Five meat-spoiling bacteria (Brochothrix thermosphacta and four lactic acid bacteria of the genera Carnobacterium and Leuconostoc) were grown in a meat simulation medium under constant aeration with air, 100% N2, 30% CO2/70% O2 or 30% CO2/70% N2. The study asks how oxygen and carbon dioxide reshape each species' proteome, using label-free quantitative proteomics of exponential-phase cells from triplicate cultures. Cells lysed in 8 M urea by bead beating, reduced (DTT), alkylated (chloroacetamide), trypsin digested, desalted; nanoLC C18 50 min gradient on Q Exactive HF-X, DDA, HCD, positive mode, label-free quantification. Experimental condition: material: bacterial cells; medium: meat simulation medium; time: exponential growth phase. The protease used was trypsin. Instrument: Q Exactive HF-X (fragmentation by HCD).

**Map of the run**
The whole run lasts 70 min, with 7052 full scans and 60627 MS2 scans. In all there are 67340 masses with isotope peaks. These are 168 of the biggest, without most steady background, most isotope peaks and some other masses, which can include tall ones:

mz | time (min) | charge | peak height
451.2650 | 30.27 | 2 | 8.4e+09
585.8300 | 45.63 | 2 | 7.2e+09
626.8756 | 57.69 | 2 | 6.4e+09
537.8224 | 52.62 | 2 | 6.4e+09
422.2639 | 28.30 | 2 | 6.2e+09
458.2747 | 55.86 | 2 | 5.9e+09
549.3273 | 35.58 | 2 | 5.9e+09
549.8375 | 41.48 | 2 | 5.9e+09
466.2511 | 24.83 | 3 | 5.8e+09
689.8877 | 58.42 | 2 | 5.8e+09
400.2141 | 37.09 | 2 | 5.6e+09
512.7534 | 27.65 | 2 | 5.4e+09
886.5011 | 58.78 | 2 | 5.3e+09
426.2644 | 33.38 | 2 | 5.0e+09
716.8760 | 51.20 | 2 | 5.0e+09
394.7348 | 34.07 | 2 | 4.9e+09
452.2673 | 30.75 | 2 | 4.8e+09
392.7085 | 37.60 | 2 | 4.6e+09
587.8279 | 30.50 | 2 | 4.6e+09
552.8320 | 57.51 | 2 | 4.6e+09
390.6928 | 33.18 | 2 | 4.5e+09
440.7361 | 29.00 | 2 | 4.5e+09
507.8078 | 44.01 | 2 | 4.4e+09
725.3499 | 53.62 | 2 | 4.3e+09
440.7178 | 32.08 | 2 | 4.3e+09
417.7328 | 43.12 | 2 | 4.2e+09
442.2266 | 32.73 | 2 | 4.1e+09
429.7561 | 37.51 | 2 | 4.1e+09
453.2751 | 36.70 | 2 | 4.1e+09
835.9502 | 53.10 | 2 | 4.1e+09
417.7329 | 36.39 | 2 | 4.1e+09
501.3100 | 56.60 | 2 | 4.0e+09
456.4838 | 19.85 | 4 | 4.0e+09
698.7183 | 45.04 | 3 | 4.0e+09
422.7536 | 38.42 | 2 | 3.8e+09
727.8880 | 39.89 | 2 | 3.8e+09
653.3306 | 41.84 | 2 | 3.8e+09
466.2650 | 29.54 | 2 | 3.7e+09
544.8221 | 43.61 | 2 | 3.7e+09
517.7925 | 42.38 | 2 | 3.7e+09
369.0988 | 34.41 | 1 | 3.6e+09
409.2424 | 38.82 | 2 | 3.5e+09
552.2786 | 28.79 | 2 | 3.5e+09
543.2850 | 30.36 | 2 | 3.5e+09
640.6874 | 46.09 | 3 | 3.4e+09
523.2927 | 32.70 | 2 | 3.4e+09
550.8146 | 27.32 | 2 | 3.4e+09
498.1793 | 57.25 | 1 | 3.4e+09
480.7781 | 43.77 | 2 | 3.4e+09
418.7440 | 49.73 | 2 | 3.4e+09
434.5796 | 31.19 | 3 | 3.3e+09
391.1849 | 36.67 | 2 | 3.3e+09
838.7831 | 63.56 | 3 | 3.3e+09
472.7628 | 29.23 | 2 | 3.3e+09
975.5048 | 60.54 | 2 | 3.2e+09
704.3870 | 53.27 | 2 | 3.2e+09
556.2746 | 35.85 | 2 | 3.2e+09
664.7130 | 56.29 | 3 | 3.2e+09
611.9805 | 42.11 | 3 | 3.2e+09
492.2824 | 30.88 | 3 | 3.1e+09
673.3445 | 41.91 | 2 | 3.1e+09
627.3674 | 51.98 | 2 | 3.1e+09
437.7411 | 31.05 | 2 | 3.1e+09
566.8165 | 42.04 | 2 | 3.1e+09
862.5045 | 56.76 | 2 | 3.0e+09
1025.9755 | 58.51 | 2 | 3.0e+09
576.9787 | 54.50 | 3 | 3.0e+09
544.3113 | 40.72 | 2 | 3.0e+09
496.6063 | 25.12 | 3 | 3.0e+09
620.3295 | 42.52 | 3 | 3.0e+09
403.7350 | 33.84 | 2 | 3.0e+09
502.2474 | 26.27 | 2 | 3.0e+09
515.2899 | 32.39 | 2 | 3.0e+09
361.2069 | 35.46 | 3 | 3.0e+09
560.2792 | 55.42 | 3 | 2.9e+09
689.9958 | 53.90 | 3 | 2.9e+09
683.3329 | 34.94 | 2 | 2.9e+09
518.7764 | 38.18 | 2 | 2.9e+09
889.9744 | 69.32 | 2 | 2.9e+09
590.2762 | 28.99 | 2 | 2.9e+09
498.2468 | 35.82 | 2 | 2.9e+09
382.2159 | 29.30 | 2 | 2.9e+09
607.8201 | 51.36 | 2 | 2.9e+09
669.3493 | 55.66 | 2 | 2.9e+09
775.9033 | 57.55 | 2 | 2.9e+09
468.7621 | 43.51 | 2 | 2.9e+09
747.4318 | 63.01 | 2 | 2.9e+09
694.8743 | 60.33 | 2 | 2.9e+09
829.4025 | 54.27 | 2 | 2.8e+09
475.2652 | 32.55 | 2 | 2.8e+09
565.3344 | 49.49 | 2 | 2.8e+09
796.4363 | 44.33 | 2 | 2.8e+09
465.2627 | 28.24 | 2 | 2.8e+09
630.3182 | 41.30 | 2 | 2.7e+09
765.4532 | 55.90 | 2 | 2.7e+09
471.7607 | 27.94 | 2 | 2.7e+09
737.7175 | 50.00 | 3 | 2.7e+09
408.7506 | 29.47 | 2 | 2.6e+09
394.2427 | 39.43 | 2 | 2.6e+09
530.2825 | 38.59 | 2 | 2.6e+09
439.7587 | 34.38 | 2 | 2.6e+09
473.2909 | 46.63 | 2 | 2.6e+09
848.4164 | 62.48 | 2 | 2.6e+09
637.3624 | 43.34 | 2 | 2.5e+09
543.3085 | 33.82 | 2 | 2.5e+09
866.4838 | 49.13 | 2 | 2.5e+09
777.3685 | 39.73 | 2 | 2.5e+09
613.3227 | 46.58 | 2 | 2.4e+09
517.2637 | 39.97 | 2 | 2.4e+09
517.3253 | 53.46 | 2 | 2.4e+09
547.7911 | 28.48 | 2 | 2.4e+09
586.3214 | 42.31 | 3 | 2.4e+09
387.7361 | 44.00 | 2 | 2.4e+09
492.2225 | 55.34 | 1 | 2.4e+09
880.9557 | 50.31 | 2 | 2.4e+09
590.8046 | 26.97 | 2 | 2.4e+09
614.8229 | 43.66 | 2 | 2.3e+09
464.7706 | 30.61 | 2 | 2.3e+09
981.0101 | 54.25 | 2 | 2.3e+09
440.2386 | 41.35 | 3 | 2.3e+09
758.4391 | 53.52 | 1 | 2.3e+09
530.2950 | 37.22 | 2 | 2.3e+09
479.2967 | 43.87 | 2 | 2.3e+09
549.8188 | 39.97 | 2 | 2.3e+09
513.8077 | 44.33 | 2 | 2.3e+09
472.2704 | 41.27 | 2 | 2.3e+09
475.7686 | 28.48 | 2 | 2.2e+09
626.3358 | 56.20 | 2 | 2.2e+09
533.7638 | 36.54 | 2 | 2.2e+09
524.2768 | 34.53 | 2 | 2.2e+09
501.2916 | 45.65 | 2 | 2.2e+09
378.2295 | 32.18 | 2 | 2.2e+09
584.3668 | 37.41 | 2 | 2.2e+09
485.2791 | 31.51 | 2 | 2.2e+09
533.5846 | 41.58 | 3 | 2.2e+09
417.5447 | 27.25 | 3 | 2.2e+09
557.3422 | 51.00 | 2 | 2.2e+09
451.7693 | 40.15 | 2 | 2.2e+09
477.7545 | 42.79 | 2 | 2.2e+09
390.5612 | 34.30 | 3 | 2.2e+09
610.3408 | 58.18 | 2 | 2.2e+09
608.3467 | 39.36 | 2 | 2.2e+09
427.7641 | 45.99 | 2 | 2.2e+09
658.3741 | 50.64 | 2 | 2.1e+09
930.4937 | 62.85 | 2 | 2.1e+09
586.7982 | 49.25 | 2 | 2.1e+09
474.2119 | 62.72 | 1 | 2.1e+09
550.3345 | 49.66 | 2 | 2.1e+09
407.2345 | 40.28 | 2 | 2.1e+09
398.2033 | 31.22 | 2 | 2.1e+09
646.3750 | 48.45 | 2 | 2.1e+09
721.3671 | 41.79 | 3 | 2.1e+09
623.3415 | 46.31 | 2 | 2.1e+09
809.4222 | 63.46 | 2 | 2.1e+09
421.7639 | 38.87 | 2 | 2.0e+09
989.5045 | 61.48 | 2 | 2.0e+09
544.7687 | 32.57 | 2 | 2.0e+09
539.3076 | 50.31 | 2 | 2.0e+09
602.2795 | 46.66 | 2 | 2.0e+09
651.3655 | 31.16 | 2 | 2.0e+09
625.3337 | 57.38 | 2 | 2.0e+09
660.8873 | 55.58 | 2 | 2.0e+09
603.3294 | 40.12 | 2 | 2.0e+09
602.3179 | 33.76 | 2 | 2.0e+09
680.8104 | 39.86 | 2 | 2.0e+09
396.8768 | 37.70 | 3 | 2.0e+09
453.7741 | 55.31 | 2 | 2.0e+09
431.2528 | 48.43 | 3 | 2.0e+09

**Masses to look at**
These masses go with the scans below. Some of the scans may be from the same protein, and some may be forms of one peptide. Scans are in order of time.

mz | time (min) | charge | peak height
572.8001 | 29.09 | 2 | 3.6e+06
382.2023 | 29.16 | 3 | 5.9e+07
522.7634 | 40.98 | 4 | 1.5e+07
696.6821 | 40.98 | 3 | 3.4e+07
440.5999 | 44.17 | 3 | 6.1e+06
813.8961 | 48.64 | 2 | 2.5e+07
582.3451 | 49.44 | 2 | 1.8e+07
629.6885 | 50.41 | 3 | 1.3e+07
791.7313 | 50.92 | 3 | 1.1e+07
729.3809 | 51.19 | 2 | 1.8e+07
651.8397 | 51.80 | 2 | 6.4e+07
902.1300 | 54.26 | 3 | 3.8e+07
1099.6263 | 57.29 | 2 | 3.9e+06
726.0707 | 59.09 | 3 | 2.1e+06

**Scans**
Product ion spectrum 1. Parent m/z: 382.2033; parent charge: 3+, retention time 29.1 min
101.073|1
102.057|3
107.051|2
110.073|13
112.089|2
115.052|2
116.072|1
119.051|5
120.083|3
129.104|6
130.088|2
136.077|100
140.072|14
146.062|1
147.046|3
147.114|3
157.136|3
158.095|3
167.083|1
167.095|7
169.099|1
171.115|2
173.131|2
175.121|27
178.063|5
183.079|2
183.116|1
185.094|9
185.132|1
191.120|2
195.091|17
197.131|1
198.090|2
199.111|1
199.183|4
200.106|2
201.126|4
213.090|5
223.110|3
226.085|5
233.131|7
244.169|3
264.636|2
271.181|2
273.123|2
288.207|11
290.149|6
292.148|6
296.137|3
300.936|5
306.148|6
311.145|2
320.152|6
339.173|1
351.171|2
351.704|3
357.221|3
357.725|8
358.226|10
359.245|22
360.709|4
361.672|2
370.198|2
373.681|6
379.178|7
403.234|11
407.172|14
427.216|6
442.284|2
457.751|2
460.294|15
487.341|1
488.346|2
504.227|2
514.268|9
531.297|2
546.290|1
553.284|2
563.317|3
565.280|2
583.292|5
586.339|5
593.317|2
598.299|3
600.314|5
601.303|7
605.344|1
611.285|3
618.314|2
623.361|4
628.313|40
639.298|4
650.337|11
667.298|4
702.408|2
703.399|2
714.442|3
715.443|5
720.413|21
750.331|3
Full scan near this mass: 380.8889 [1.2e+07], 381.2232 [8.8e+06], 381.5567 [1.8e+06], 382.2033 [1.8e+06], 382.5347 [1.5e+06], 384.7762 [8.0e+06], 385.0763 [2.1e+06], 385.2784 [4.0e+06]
Call: ETGHPYTALR
How sure: near certain, 99%
Labelled peaks: 136.077 is immonium Y, 175.121 is y1+, 359.245 is y3+, 720.413 is y6+, 195.091 is int GH, 460.294 is y4+, 407.172 is b4-H2O+, 110.073 is immonium H, 288.207 is y2+, 167.095 is int GH-CO, 213.090 is b2-H2O+, 667.298 is b6-H2O+, 623.361 is y5+, 360.709 is y6++, 158.095 is y1-NH3+, 102.057 is a1+, 296.137 is int TGH, 351.704 is y6-H2O++, 157.136 is int AL-CO, 702.408 is y6-H2O+, 457.751 is y8++, 112.089 is immonium R-NH3, 504.227 is b5-H2O+, 271.181 is y2-NH3+, 442.284 is y4-H2O+, 185.132 is int AL, 605.344 is y5-H2O+

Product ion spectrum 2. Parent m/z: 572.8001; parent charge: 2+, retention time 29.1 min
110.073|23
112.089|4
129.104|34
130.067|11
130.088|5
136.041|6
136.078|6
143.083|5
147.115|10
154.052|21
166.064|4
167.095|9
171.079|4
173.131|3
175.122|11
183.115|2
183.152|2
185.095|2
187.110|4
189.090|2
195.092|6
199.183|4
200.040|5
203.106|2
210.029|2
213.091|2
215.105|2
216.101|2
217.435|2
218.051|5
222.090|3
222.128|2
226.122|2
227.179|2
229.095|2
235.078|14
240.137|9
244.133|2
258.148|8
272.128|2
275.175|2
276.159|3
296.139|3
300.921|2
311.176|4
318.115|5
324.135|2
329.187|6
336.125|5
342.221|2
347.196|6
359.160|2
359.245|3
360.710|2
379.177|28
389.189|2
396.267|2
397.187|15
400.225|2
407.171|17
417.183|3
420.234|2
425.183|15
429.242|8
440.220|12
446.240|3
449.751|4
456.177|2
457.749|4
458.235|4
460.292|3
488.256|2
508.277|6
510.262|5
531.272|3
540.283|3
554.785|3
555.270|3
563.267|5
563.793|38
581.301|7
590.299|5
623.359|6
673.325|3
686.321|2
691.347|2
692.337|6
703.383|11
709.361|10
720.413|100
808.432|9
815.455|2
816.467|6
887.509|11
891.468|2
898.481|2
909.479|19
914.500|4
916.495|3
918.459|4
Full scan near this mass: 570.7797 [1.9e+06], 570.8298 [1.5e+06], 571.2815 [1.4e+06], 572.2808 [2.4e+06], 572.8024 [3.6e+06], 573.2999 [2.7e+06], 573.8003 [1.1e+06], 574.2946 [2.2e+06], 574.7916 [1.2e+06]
The same neutral mass as scan 1, at another charge and at about the same time. The peaks in common include scan 1's y1+, y3+, y4+, y5+, y6+, y6++ and y8++.
Call: ETGHPYTALR
How sure: near certain, 99%
Labelled peaks: 720.413 is y6+, 563.793 is parent-H2O++, 110.073 is immonium H, 407.171 is b4-H2O+, 425.183 is b4+, 397.187 is a4+, 175.122 is y1+, 703.383 is y6-NH3+, 429.242 is y7++, 136.078 is immonium Y, 623.359 is y5+, 508.277 is y9++, 112.089 is immonium R-NH3, 457.749 is y8++, 914.500 is y8+, 460.292 is y4+, 296.139 is int TGH, 359.245 is y3+, 420.234 is y7-H2O++, 342.221 is y3-NH3+, 203.106 is a2+, 360.710 is y6++, 213.091 is b2-H2O+
Likely interfering peptide: SM(+15.99)TVQAYAEK/2 at m/z 572.28, with 147.115 is y1+, 235.078 is b2+, 276.159 is y2+, 336.125 is b3+, 347.196 is y3+, 510.262 is y4+, 581.301 is y5+, 709.361 is y6+, 808.432 is y7+, 909.479 is y8+

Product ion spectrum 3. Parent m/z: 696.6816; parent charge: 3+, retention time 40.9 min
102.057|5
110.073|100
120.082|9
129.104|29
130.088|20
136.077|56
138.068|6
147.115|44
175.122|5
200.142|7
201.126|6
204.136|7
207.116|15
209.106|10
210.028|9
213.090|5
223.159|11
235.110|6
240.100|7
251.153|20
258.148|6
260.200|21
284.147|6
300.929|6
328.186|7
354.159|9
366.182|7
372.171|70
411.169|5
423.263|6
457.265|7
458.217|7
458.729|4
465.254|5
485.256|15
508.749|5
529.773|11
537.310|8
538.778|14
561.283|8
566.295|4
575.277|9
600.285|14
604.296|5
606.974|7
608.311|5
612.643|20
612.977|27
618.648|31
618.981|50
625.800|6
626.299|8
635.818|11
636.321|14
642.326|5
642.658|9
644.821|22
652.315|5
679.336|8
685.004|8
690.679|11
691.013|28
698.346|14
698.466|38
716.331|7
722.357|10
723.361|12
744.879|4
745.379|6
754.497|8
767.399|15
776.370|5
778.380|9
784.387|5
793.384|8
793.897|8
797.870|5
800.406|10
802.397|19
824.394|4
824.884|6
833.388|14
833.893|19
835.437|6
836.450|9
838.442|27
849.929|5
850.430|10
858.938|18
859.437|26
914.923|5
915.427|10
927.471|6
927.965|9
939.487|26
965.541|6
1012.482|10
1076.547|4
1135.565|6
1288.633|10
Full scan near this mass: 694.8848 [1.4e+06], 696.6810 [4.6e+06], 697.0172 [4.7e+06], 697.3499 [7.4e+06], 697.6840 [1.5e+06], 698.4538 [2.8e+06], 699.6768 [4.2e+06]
Call: YAHLDVTPDHTATENYLK
How sure: near certain, 99%
Labelled peaks: 110.073 is immonium H, 372.171 is b3+, 136.077 is immonium Y, 618.981 is y16+++ 13C, 147.115 is y1+, 618.648 is y16+++, 129.104 is y1-H2O+, 691.013 is parent-NH3+++, 838.442 is y7+, 859.437 is y15++ 13C, 939.487 is y8+, 644.821 is y11++, 260.200 is y2+, 130.088 is y1-NH3+, 251.153 is int HL, 802.397 is y14++, 833.893 is b15++ 13C, 858.938 is y15++, 207.116 is a2+, 485.256 is b4+, 767.399 is y6+, 833.388 is b15++, 538.778 is y9++, 600.285 is b5+, 636.321 is y11-H2O++ 13C, 635.818 is y11-H2O++, 223.159 is int HL-CO, 529.773 is y9-H2O++, 690.679 is parent-H2O+++, 800.406 is b7+, 209.106 is int AH, 1012.482 is b9+, 1288.633 is y11+, 850.430 is y15-NH3++, 575.277 is b10++, 642.658 is y17+++ 13C, 354.159 is b3-H2O+, 626.299 is b11++ 13C, 793.384 is y14-H2O++, 537.310 is y4+, 366.182 is int HLD, 457.265 is a4+, 927.471 is y16++, 824.884 is b15-NH3++, 235.110 is b2+, 625.800 is b11++, 423.263 is y3+, 745.379 is y13++ 13C, 201.126 is int VT, 642.326 is y17+++, 102.057 is immonium E, 849.929 is y15-H2O++, 465.254 is int HLDV, 776.370 is b14++, 213.090 is int PD, 652.315 is b12-H2O++, 914.923 is b16++, 744.879 is y13++, 1076.547 is y9+, 824.394 is b15-H2O++

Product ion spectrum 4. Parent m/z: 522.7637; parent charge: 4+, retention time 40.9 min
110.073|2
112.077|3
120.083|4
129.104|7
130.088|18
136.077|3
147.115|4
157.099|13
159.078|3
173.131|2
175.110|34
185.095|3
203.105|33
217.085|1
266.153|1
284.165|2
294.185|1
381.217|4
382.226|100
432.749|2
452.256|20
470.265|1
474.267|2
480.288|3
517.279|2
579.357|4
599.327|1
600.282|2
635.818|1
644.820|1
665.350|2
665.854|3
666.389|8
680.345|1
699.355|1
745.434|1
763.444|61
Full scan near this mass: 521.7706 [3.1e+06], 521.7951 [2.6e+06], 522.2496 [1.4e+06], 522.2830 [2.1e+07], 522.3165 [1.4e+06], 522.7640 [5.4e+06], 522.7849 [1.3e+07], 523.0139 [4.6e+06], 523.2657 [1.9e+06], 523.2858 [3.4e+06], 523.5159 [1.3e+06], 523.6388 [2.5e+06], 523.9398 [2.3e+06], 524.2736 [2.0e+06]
Same neutral mass as scan 3, in a different charge state and at about the same time. Shared peaks include scan 3's b5+, y1+ and y11++.
Call: YAHLDVTPDHTATENYLK
How sure: toss-up, 60%
Labelled peaks: 130.088 is y1-NH3+, 147.115 is y1+, 136.077 is immonium Y, 600.282 is b5+, 110.073 is immonium H, 699.355 is b6+, 644.820 is y11++, 635.818 is y11-H2O++

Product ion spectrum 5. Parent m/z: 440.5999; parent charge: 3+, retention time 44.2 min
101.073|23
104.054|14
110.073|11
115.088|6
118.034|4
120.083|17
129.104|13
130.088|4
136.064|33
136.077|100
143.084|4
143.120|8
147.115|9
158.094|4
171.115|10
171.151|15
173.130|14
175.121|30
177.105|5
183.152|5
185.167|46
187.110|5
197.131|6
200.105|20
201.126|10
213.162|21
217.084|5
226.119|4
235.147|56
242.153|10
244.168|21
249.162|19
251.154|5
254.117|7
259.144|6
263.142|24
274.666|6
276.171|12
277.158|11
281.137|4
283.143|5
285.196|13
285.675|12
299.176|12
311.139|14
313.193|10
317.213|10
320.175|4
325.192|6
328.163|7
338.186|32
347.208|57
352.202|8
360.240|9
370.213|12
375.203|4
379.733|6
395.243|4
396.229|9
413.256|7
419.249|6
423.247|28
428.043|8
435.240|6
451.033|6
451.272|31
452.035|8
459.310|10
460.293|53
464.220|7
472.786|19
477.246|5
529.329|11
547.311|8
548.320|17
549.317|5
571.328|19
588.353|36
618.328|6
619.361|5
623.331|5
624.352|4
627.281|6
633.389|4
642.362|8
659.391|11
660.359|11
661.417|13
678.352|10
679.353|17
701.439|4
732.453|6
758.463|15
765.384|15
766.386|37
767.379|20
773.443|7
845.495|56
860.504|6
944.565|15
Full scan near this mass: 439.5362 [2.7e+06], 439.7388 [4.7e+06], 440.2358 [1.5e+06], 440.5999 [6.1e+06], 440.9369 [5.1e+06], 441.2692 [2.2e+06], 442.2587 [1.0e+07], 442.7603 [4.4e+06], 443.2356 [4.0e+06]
Call: VYIVSGLEVGKR
How sure: near certain, 99%
Labelled peaks: 136.077 is immonium Y, 235.147 is a2+, 845.495 is y8+, 588.353 is y5+, 175.121 is y1+, 423.247 is y8++, 263.142 is b2+, 571.328 is y5-NH3+, 472.786 is y9++, 758.463 is y7+, 944.565 is y9+, 285.196 is int VGK, 285.675 is y5-H2O++, 529.329 is y10++, 459.310 is y4+, 360.240 is y3+, 379.733 is y7++, 158.094 is y1-NH3+, 701.439 is y6+
Likely interfering peptide: ISMQLMR/2 at m/z 439.74, with 201.126 is b2+, 419.249 is y3+, 547.311 is y4+, 678.352 is y5+, 765.384 is y6+

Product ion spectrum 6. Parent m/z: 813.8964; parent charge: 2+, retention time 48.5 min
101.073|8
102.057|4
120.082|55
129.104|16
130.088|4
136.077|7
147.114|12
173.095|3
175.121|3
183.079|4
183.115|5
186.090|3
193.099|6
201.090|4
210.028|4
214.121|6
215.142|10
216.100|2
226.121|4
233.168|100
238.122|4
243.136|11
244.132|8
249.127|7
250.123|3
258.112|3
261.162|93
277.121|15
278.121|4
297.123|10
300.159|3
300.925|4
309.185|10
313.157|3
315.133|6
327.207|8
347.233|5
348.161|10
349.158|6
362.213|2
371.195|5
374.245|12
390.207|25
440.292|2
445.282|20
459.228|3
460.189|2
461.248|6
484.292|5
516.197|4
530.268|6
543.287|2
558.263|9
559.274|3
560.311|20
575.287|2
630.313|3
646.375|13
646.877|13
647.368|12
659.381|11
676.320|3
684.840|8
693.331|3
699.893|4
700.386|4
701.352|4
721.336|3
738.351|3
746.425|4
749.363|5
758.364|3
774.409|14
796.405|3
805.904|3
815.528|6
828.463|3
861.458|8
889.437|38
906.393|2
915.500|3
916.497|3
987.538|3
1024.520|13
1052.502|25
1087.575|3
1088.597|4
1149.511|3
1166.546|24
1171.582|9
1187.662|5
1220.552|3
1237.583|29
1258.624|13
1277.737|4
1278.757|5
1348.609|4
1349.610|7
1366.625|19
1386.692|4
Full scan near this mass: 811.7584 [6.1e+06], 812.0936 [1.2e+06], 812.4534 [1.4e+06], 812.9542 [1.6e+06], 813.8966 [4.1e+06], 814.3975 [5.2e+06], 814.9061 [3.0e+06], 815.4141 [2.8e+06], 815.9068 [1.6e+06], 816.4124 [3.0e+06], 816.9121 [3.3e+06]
Call: LFEANYDDVDALNK
How sure: near certain, 99%
Labelled peaks: 233.168 is a2+, 261.162 is b2+, 120.082 is immonium F, 889.437 is y8+, 1237.583 is y11+, 390.207 is b3+, 1052.502 is y9+, 1166.546 is y10+, 445.282 is y4+, 560.311 is y5+, 1366.625 is b12+, 129.104 is y1-H2O+, 277.121 is int FE, 774.409 is y7+, 374.245 is y3+, 147.114 is y1+, 659.381 is y6+, 348.161 is int FEA, 297.123 is int EAN-H2O, 558.263 is b5-NH3+, 244.132 is y2-NH3+, 249.127 is int FE-CO, 1349.610 is b12-NH3+, 136.077 is immonium Y, 461.248 is b4+, 315.133 is int EAN, 201.090 is int EA, 130.088 is y1-NH3+, 183.079 is int EA-H2O, 102.057 is immonium E, 1348.609 is b12-H2O+, 173.095 is int EA-CO, 1149.511 is y10-NH3+, 1220.552 is y11-NH3+, 738.351 is b6+, 186.090 is int AN, 300.159 is int DAL, 362.213 is a3+, 543.287 is y5-NH3+, 575.287 is b5+

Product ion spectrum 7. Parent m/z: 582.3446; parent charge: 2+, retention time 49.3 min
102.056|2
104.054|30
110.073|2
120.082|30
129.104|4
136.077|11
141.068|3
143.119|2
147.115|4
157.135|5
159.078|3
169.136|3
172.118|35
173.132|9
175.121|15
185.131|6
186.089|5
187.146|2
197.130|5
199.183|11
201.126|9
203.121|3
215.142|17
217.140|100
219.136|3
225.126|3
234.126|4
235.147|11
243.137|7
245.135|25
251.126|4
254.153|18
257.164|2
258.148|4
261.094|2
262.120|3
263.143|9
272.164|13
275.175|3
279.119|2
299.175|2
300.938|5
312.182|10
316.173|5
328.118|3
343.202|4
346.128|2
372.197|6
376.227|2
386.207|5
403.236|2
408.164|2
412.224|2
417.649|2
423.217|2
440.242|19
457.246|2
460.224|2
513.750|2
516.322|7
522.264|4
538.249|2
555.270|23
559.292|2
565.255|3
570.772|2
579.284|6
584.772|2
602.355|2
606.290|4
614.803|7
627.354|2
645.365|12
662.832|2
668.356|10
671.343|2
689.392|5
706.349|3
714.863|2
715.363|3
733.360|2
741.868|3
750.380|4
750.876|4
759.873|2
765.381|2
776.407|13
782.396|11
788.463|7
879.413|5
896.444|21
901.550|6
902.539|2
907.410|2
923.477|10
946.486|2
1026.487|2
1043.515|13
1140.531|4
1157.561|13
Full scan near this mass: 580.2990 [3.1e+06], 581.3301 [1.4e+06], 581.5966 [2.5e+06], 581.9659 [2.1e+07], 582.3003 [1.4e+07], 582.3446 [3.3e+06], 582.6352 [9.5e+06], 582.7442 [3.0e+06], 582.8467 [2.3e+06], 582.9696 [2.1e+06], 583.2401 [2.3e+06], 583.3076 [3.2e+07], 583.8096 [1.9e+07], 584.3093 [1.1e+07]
Compared with scan 5, this peptide measures about 156.10 Da lighter. Recurring here: scan 5's b2+. Shifted by that mass: that scan's y7+ to 602.355 (y6+ here), y8+ to 689.392 (y7+ here), y9+ to 788.463 (y8+ here).
Call: VYIVSGLEVGK
How sure: very likely, 90%
Labelled peaks: 245.135 is b2-H2O+, 235.147 is a2+, 136.077 is immonium Y, 263.143 is b2+, 788.463 is y8+, 901.550 is y9+, 689.392 is y7+, 147.115 is y1+, 129.104 is y1-H2O+, 376.227 is b3+, 602.355 is y6+, 102.056 is immonium E
Likely interfering peptide: ELFMELQQK/2 at m/z 583.31, with 243.137 is b2+, 275.175 is y2+, 403.236 is y3+, 516.322 is y4+, 645.365 is y5+, 776.407 is y6+, 923.477 is y7+

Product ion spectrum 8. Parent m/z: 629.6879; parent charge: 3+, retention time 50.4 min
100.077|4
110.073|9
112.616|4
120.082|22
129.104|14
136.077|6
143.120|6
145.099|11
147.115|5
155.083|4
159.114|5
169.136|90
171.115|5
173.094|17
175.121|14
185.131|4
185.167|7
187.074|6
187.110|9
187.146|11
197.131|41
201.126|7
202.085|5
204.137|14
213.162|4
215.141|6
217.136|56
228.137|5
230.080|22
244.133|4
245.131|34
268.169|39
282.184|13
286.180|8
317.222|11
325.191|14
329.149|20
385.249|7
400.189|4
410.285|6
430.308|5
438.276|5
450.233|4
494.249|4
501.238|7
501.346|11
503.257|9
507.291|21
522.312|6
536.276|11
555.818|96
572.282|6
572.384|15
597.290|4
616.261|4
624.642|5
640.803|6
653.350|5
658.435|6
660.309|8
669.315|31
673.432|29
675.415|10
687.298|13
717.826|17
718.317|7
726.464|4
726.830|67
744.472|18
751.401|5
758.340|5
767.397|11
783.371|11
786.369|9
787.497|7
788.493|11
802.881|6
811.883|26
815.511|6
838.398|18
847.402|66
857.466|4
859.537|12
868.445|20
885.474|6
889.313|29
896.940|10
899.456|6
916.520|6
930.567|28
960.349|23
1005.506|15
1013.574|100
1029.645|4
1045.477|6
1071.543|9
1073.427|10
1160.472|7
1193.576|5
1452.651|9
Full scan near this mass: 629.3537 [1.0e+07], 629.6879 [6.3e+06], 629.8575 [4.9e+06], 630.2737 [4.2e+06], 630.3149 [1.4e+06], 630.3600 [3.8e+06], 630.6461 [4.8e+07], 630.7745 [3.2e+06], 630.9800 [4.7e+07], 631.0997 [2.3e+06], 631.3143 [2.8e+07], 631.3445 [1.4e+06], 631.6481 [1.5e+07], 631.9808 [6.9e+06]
Call: ATLVAKDDAADAATAALLGK via the M+1 peak
How sure: near certain, 99%
Labelled peaks: 268.169 is b3-H2O+, 673.432 is y7+, 868.445 is b9-NH3+, 744.472 is y8+, 173.094 is b2+, 572.384 is y6+, 204.137 is y2+, 129.104 is y1-H2O+, 145.099 is a2+, 501.346 is y5+, 317.222 is y3+, 536.276 is b11++, 1071.543 is b11+, 187.110 is y2-NH3+, 286.180 is b3+, 385.249 is b4+, 885.474 is b9+, 815.511 is y9+, 159.114 is y3++, 430.308 is y4+, 438.276 is b5-H2O+, 751.401 is y16++, 147.115 is y1+, 726.464 is y8-H2O+, 155.083 is b2-H2O+

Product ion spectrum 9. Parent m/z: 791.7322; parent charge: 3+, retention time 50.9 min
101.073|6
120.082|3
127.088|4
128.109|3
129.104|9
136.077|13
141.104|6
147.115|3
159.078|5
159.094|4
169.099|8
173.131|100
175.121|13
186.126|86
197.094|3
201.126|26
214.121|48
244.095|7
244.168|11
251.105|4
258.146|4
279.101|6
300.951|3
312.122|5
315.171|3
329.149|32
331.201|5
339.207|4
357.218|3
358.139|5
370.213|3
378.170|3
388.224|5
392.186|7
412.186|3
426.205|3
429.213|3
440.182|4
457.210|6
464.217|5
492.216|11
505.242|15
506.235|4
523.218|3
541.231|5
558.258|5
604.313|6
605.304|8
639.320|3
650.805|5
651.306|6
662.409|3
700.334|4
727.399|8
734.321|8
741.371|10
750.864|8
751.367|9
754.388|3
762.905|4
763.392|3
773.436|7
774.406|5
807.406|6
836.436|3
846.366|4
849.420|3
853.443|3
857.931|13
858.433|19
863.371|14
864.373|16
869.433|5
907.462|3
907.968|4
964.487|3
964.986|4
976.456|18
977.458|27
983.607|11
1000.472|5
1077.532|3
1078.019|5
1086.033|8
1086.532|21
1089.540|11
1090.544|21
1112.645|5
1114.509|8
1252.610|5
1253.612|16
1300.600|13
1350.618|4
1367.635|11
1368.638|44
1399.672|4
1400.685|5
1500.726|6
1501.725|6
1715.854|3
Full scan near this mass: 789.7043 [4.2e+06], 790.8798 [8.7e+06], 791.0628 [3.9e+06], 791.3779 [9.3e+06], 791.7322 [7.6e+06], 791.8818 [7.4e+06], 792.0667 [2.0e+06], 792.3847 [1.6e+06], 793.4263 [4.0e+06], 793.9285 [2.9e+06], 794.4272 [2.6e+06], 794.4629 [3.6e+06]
Call: TVGGENVTLTVWNMQHVSQDR via the M+2 peak
How sure: near certain, 99%
Labelled peaks: 173.131 is a2+, 214.121 is int VGG, 201.126 is b2+, 1086.532 is y19++ 13C, 858.433 is y14++ 13C, 505.242 is y4+, 1300.600 is y10+, 857.931 is y14++, 175.121 is y1+, 741.371 is y6+, 751.367 is y12++ 13C, 1086.033 is y19++, 1114.509 is y9+, 750.864 is y12++, 244.095 is int GGE, 604.313 is y5+, 1501.725 is y12+ 13C, 101.073 is immonium Q, 651.306 is y10++ 13C, 807.406 is y13++, 1500.726 is y12+, 869.433 is y7+, 650.805 is y10++, 358.139 is int GGEN, 558.258 is b6+, 1400.685 is y11+ 13C, 541.231 is b6-NH3+, 1000.472 is y8+, 159.094 is immonium W, 1399.672 is y11+, 907.968 is y15++ 13C, 700.334 is y11++, 964.986 is y16++ 13C, 258.146 is b3+, 315.171 is b4+, 907.462 is y15++, 426.205 is b5-H2O+, 964.487 is y16++, 639.320 is b7-H2O+, 853.443 is b9-H2O+, 849.420 is y14-NH3++

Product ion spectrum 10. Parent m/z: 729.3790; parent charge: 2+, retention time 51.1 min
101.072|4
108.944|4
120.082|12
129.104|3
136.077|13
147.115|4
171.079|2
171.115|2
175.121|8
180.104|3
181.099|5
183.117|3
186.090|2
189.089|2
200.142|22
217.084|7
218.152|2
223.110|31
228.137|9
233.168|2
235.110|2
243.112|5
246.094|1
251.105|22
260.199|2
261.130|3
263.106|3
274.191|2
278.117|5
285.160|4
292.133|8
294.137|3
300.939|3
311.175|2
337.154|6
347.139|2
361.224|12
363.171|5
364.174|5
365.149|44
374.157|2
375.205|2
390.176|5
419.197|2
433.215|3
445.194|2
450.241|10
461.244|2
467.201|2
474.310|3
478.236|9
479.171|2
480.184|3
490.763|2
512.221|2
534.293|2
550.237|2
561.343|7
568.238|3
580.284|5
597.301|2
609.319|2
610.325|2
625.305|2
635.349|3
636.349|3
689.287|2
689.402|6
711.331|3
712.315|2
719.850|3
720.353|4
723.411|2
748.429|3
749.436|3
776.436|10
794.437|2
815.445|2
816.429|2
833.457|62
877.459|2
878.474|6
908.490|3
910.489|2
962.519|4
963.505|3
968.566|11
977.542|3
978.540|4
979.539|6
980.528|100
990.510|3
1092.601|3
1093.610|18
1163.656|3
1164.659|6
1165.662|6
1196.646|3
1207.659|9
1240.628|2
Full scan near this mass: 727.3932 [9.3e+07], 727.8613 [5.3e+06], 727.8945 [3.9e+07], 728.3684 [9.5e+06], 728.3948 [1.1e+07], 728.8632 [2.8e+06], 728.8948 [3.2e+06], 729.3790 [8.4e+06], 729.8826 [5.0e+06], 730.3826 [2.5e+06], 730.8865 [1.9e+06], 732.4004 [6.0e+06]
Call: SYNIFGSQSISVR
How sure: near certain, 99%
Labelled peaks: 980.528 is y9+, 833.457 is y8+, 365.149 is b3+, 223.110 is a2+, 251.105 is b2+, 200.142 is int NI-CO, 1093.610 is y10+, 136.077 is immonium Y, 361.224 is y3+, 120.082 is immonium F, 776.436 is y7+, 450.241 is a4+, 1207.659 is y11+, 228.137 is int NI, 478.236 is b4+, 175.121 is y1+, 292.133 is int FGS, 561.343 is y5+, 689.402 is y6+, 337.154 is a3+, 278.117 is int YN, 101.072 is immonium Q, 962.519 is y9-H2O+, 474.310 is y4+, 963.505 is y9-NH3+, 274.191 is y2+, 815.445 is y8-H2O+, 816.429 is y8-NH3+, 375.205 is int NIF, 625.305 is b5+, 490.763 is y9++, 347.139 is b3-H2O+

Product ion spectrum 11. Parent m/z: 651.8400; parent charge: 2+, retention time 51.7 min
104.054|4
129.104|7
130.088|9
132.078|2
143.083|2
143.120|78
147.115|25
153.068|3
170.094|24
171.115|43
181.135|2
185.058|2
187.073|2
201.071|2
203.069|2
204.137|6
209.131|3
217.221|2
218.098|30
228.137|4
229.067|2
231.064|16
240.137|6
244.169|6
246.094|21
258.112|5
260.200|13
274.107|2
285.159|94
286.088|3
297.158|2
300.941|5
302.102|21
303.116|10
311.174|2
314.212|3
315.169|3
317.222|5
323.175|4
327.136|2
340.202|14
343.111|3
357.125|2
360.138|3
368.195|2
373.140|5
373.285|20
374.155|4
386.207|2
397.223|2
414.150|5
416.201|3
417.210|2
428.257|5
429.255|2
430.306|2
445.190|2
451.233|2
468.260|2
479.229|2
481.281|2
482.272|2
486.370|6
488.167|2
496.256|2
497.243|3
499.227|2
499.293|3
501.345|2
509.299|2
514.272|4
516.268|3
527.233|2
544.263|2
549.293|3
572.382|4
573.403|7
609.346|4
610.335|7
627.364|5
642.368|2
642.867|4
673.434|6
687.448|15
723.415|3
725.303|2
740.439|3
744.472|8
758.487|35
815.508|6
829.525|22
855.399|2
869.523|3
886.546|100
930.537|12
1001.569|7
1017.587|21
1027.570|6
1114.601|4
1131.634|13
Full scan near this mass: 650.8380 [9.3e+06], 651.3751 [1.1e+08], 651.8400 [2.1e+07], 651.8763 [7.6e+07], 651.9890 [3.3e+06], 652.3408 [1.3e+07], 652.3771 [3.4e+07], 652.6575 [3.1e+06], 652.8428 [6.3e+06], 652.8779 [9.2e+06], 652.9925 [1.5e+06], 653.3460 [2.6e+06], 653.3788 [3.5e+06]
Call: DDAADAATAALLGK
How sure: near certain, 99%
Labelled peaks: 147.115 is y1+, 302.102 is b3+, 231.064 is b2+, 930.537 is y10+, 130.088 is y1-NH3+, 744.472 is y8+, 1001.569 is y11+, 129.104 is y1-H2O+, 815.508 is y9+, 673.434 is y7+, 204.137 is y2+, 373.140 is b4+, 317.222 is y3+, 572.382 is y6+, 430.306 is y4+, 203.069 is a2+, 274.107 is a3+, 501.345 is y5+, 488.167 is b5+
Likely interfering peptide: GINMGAANSILIK/2 at m/z 651.37, with 171.115 is b2+, 260.200 is y2+, 285.159 is b3+, 373.285 is y3+, 416.201 is b4+, 486.370 is y4+, 544.263 is b6+, 573.403 is y5+, 687.448 is y6+, 758.487 is y7+, 829.525 is y8+, 886.546 is y9+, 1017.587 is y10+, 1131.634 is y11+

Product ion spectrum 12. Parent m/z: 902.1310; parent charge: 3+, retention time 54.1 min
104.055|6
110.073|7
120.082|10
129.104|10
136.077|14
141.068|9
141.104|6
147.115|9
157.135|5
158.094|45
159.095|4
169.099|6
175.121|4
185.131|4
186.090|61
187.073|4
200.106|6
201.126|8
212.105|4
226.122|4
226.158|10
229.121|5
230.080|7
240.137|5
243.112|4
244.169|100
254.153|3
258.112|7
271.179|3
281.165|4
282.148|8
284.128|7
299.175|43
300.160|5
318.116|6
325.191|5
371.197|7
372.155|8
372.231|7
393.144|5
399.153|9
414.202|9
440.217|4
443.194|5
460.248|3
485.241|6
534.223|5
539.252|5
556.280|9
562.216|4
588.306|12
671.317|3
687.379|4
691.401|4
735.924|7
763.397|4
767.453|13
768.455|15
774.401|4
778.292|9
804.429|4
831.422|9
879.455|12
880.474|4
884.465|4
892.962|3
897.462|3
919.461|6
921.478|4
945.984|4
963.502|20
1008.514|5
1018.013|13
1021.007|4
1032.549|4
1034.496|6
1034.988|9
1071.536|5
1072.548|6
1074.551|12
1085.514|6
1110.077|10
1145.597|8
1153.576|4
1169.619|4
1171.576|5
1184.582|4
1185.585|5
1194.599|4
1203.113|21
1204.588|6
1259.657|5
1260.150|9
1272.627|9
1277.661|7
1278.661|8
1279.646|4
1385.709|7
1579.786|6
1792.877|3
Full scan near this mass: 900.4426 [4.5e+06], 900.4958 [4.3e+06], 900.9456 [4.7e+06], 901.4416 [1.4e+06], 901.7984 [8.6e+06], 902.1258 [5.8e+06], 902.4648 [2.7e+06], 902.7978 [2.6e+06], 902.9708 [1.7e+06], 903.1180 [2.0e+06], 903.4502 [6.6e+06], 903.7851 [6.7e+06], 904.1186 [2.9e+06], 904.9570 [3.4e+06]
Call: NAIDAAINQNVGHITYSSFVGATDPK via the M+1 peak
How sure: near certain, 99%
Labelled peaks: 244.169 is y2+, 186.090 is b2+, 158.094 is a2+, 299.175 is b3+, 1203.113 is y23++, 136.077 is immonium Y, 1018.013 is y19++, 588.306 is y6+, 1074.551 is y20++, 129.104 is y1-H2O+, 1110.077 is y21++, 120.082 is immonium F, 226.158 is y2-H2O+, 556.280 is b6+, 1272.627 is y12+, 414.202 is b4+, 1260.150 is y24++ 13C, 147.115 is y1+, 831.422 is y16-NH3++, 282.148 is b3-NH3+, 1145.597 is y22++, 201.126 is int ID-CO, 371.197 is int AIDA, 258.112 is int DAA, 110.073 is immonium H, 1385.709 is y13+, 485.241 is b5+, 1579.786 is y15+, 300.160 is int AID, 1008.514 is y10+, 1171.576 is y11+, 157.135 is int AI-CO, 1259.657 is y24++, 539.252 is b6-NH3+, 229.121 is int ID, 185.131 is int AI, 281.165 is b3-H2O+, 1194.599 is y23-NH3++, 187.073 is int DA, 243.112 is int NQ, 1153.576 is y11-H2O+, 687.379 is y7+, 921.478 is y9+, 460.248 is y4+, 271.179 is a3+

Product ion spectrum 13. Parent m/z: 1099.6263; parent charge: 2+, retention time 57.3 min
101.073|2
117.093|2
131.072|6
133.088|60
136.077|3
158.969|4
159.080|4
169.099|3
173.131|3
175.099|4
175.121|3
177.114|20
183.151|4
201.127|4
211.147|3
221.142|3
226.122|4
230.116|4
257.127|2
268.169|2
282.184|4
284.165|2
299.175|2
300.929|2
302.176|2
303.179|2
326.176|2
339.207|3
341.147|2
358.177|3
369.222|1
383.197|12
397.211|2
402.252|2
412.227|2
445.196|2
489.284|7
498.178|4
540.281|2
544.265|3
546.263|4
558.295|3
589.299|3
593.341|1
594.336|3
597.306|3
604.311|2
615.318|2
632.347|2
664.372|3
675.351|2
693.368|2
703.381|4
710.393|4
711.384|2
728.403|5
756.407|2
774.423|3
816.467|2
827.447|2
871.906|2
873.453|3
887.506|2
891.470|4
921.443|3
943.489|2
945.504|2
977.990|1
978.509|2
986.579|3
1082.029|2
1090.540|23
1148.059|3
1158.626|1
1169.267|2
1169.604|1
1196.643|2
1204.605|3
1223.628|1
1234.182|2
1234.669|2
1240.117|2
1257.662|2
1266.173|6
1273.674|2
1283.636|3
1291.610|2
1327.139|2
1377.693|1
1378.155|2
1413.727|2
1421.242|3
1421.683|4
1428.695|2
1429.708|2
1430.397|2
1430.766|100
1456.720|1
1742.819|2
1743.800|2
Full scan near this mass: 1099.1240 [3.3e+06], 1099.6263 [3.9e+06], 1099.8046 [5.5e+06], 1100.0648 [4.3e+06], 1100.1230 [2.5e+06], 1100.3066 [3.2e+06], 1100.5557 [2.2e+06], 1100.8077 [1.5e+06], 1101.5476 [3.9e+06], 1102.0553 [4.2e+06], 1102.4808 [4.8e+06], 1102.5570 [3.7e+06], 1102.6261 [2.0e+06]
Call: unassigned

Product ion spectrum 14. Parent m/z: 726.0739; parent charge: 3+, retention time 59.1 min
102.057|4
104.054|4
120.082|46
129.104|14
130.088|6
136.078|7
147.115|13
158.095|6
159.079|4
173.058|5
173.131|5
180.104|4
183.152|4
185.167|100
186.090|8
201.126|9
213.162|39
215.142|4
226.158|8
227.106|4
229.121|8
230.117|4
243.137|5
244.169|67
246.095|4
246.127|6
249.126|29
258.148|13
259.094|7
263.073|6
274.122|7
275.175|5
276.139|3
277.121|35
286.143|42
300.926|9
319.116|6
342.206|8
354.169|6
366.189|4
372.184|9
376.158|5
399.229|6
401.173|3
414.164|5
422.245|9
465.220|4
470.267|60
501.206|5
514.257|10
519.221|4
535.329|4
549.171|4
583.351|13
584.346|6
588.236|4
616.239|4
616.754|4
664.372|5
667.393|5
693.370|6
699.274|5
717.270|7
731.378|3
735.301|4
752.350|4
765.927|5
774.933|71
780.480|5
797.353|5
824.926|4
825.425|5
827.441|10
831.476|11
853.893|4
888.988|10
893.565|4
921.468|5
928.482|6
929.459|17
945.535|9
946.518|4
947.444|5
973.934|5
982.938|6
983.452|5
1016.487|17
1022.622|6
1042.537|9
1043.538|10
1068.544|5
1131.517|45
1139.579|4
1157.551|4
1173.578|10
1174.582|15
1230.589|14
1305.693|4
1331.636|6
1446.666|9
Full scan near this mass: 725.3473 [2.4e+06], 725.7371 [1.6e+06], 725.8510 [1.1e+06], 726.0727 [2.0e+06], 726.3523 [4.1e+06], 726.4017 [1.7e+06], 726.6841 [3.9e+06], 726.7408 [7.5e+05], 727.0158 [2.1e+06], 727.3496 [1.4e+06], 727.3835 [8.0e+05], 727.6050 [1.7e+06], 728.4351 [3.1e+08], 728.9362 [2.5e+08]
Call: DGLLDIPSNDIEILTGHKPK via the M+1 peak
How sure: near certain, 99%
Labelled peaks: 774.933 is y14++, 244.169 is y2+, 286.143 is b3+, 129.104 is y1-H2O+, 147.115 is y1+, 258.148 is a3+, 831.476 is y15++, 888.988 is y16++, 514.257 is b5+, 945.535 is y17++, 342.206 is int LLD, 226.158 is y2-H2O+, 1022.622 is y9+, 399.229 is b4+, 130.088 is y1-NH3+, 667.393 is y6+, 780.480 is y7+, 414.164 is int PSND, 173.058 is b2+, 765.927 is y14-H2O++, 102.057 is immonium E, 893.565 is y8+

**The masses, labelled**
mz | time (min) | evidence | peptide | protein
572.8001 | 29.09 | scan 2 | ETGHPYTALR | NmrA family NAD(P)-binding protein (A0AB35FWK6)
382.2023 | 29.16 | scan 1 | ETGHPYTALR | NmrA family NAD(P)-binding protein (A0AB35FWK6)
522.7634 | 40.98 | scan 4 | YAHLDVTPDHTATENYLK (uncertain) | NmrA family NAD(P)-binding protein (A0AB35FWK6), if the peptide is right
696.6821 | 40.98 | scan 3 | YAHLDVTPDHTATENYLK | NmrA family NAD(P)-binding protein (A0AB35FWK6)
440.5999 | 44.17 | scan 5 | VYIVSGLEVGKR | NmrA family NAD(P)-binding protein (A0AB35FWK6)
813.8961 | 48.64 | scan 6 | LFEANYDDVDALNK | NmrA family NAD(P)-binding protein (A0AB35FWK6)
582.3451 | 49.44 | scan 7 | VYIVSGLEVGK | NmrA family NAD(P)-binding protein (A0AB35FWK6)
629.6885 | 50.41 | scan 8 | ATLVAKDDAADAATAALLGK via the M+1 peak | NmrA family NAD(P)-binding protein (A0AB35FWK6)
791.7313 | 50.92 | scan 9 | TVGGENVTLTVWNMQHVSQDR via the M+2 peak | NmrA family NAD(P)-binding protein (A0AB35FWK6)
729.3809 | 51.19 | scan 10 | SYNIFGSQSISVR | NmrA family NAD(P)-binding protein (A0AB35FWK6)
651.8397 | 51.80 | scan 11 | DDAADAATAALLGK | NmrA family NAD(P)-binding protein (A0AB35FWK6)
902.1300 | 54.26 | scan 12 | NAIDAAINQNVGHITYSSFVGATDPK via the M+1 peak | NmrA family NAD(P)-binding protein (A0AB35FWK6)
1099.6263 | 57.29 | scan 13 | unknown | -
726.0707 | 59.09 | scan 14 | DGLLDIPSNDIEILTGHKPK via the M+1 peak | NmrA family NAD(P)-binding protein (A0AB35FWK6)

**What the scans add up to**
- Scans 1, 2, 3, 5, 6, 7, 8, 9, 10, 11, 12 and 14: 11 peptides of NmrA family NAD(P)-binding protein (KII88_00450, A0AB35FWK6). These scans cover residues 24-44, 55-68, 76-87, 93-146, 178-197, 203-215 and 277-296 of its 320 residues. Scan 4 may belong here too.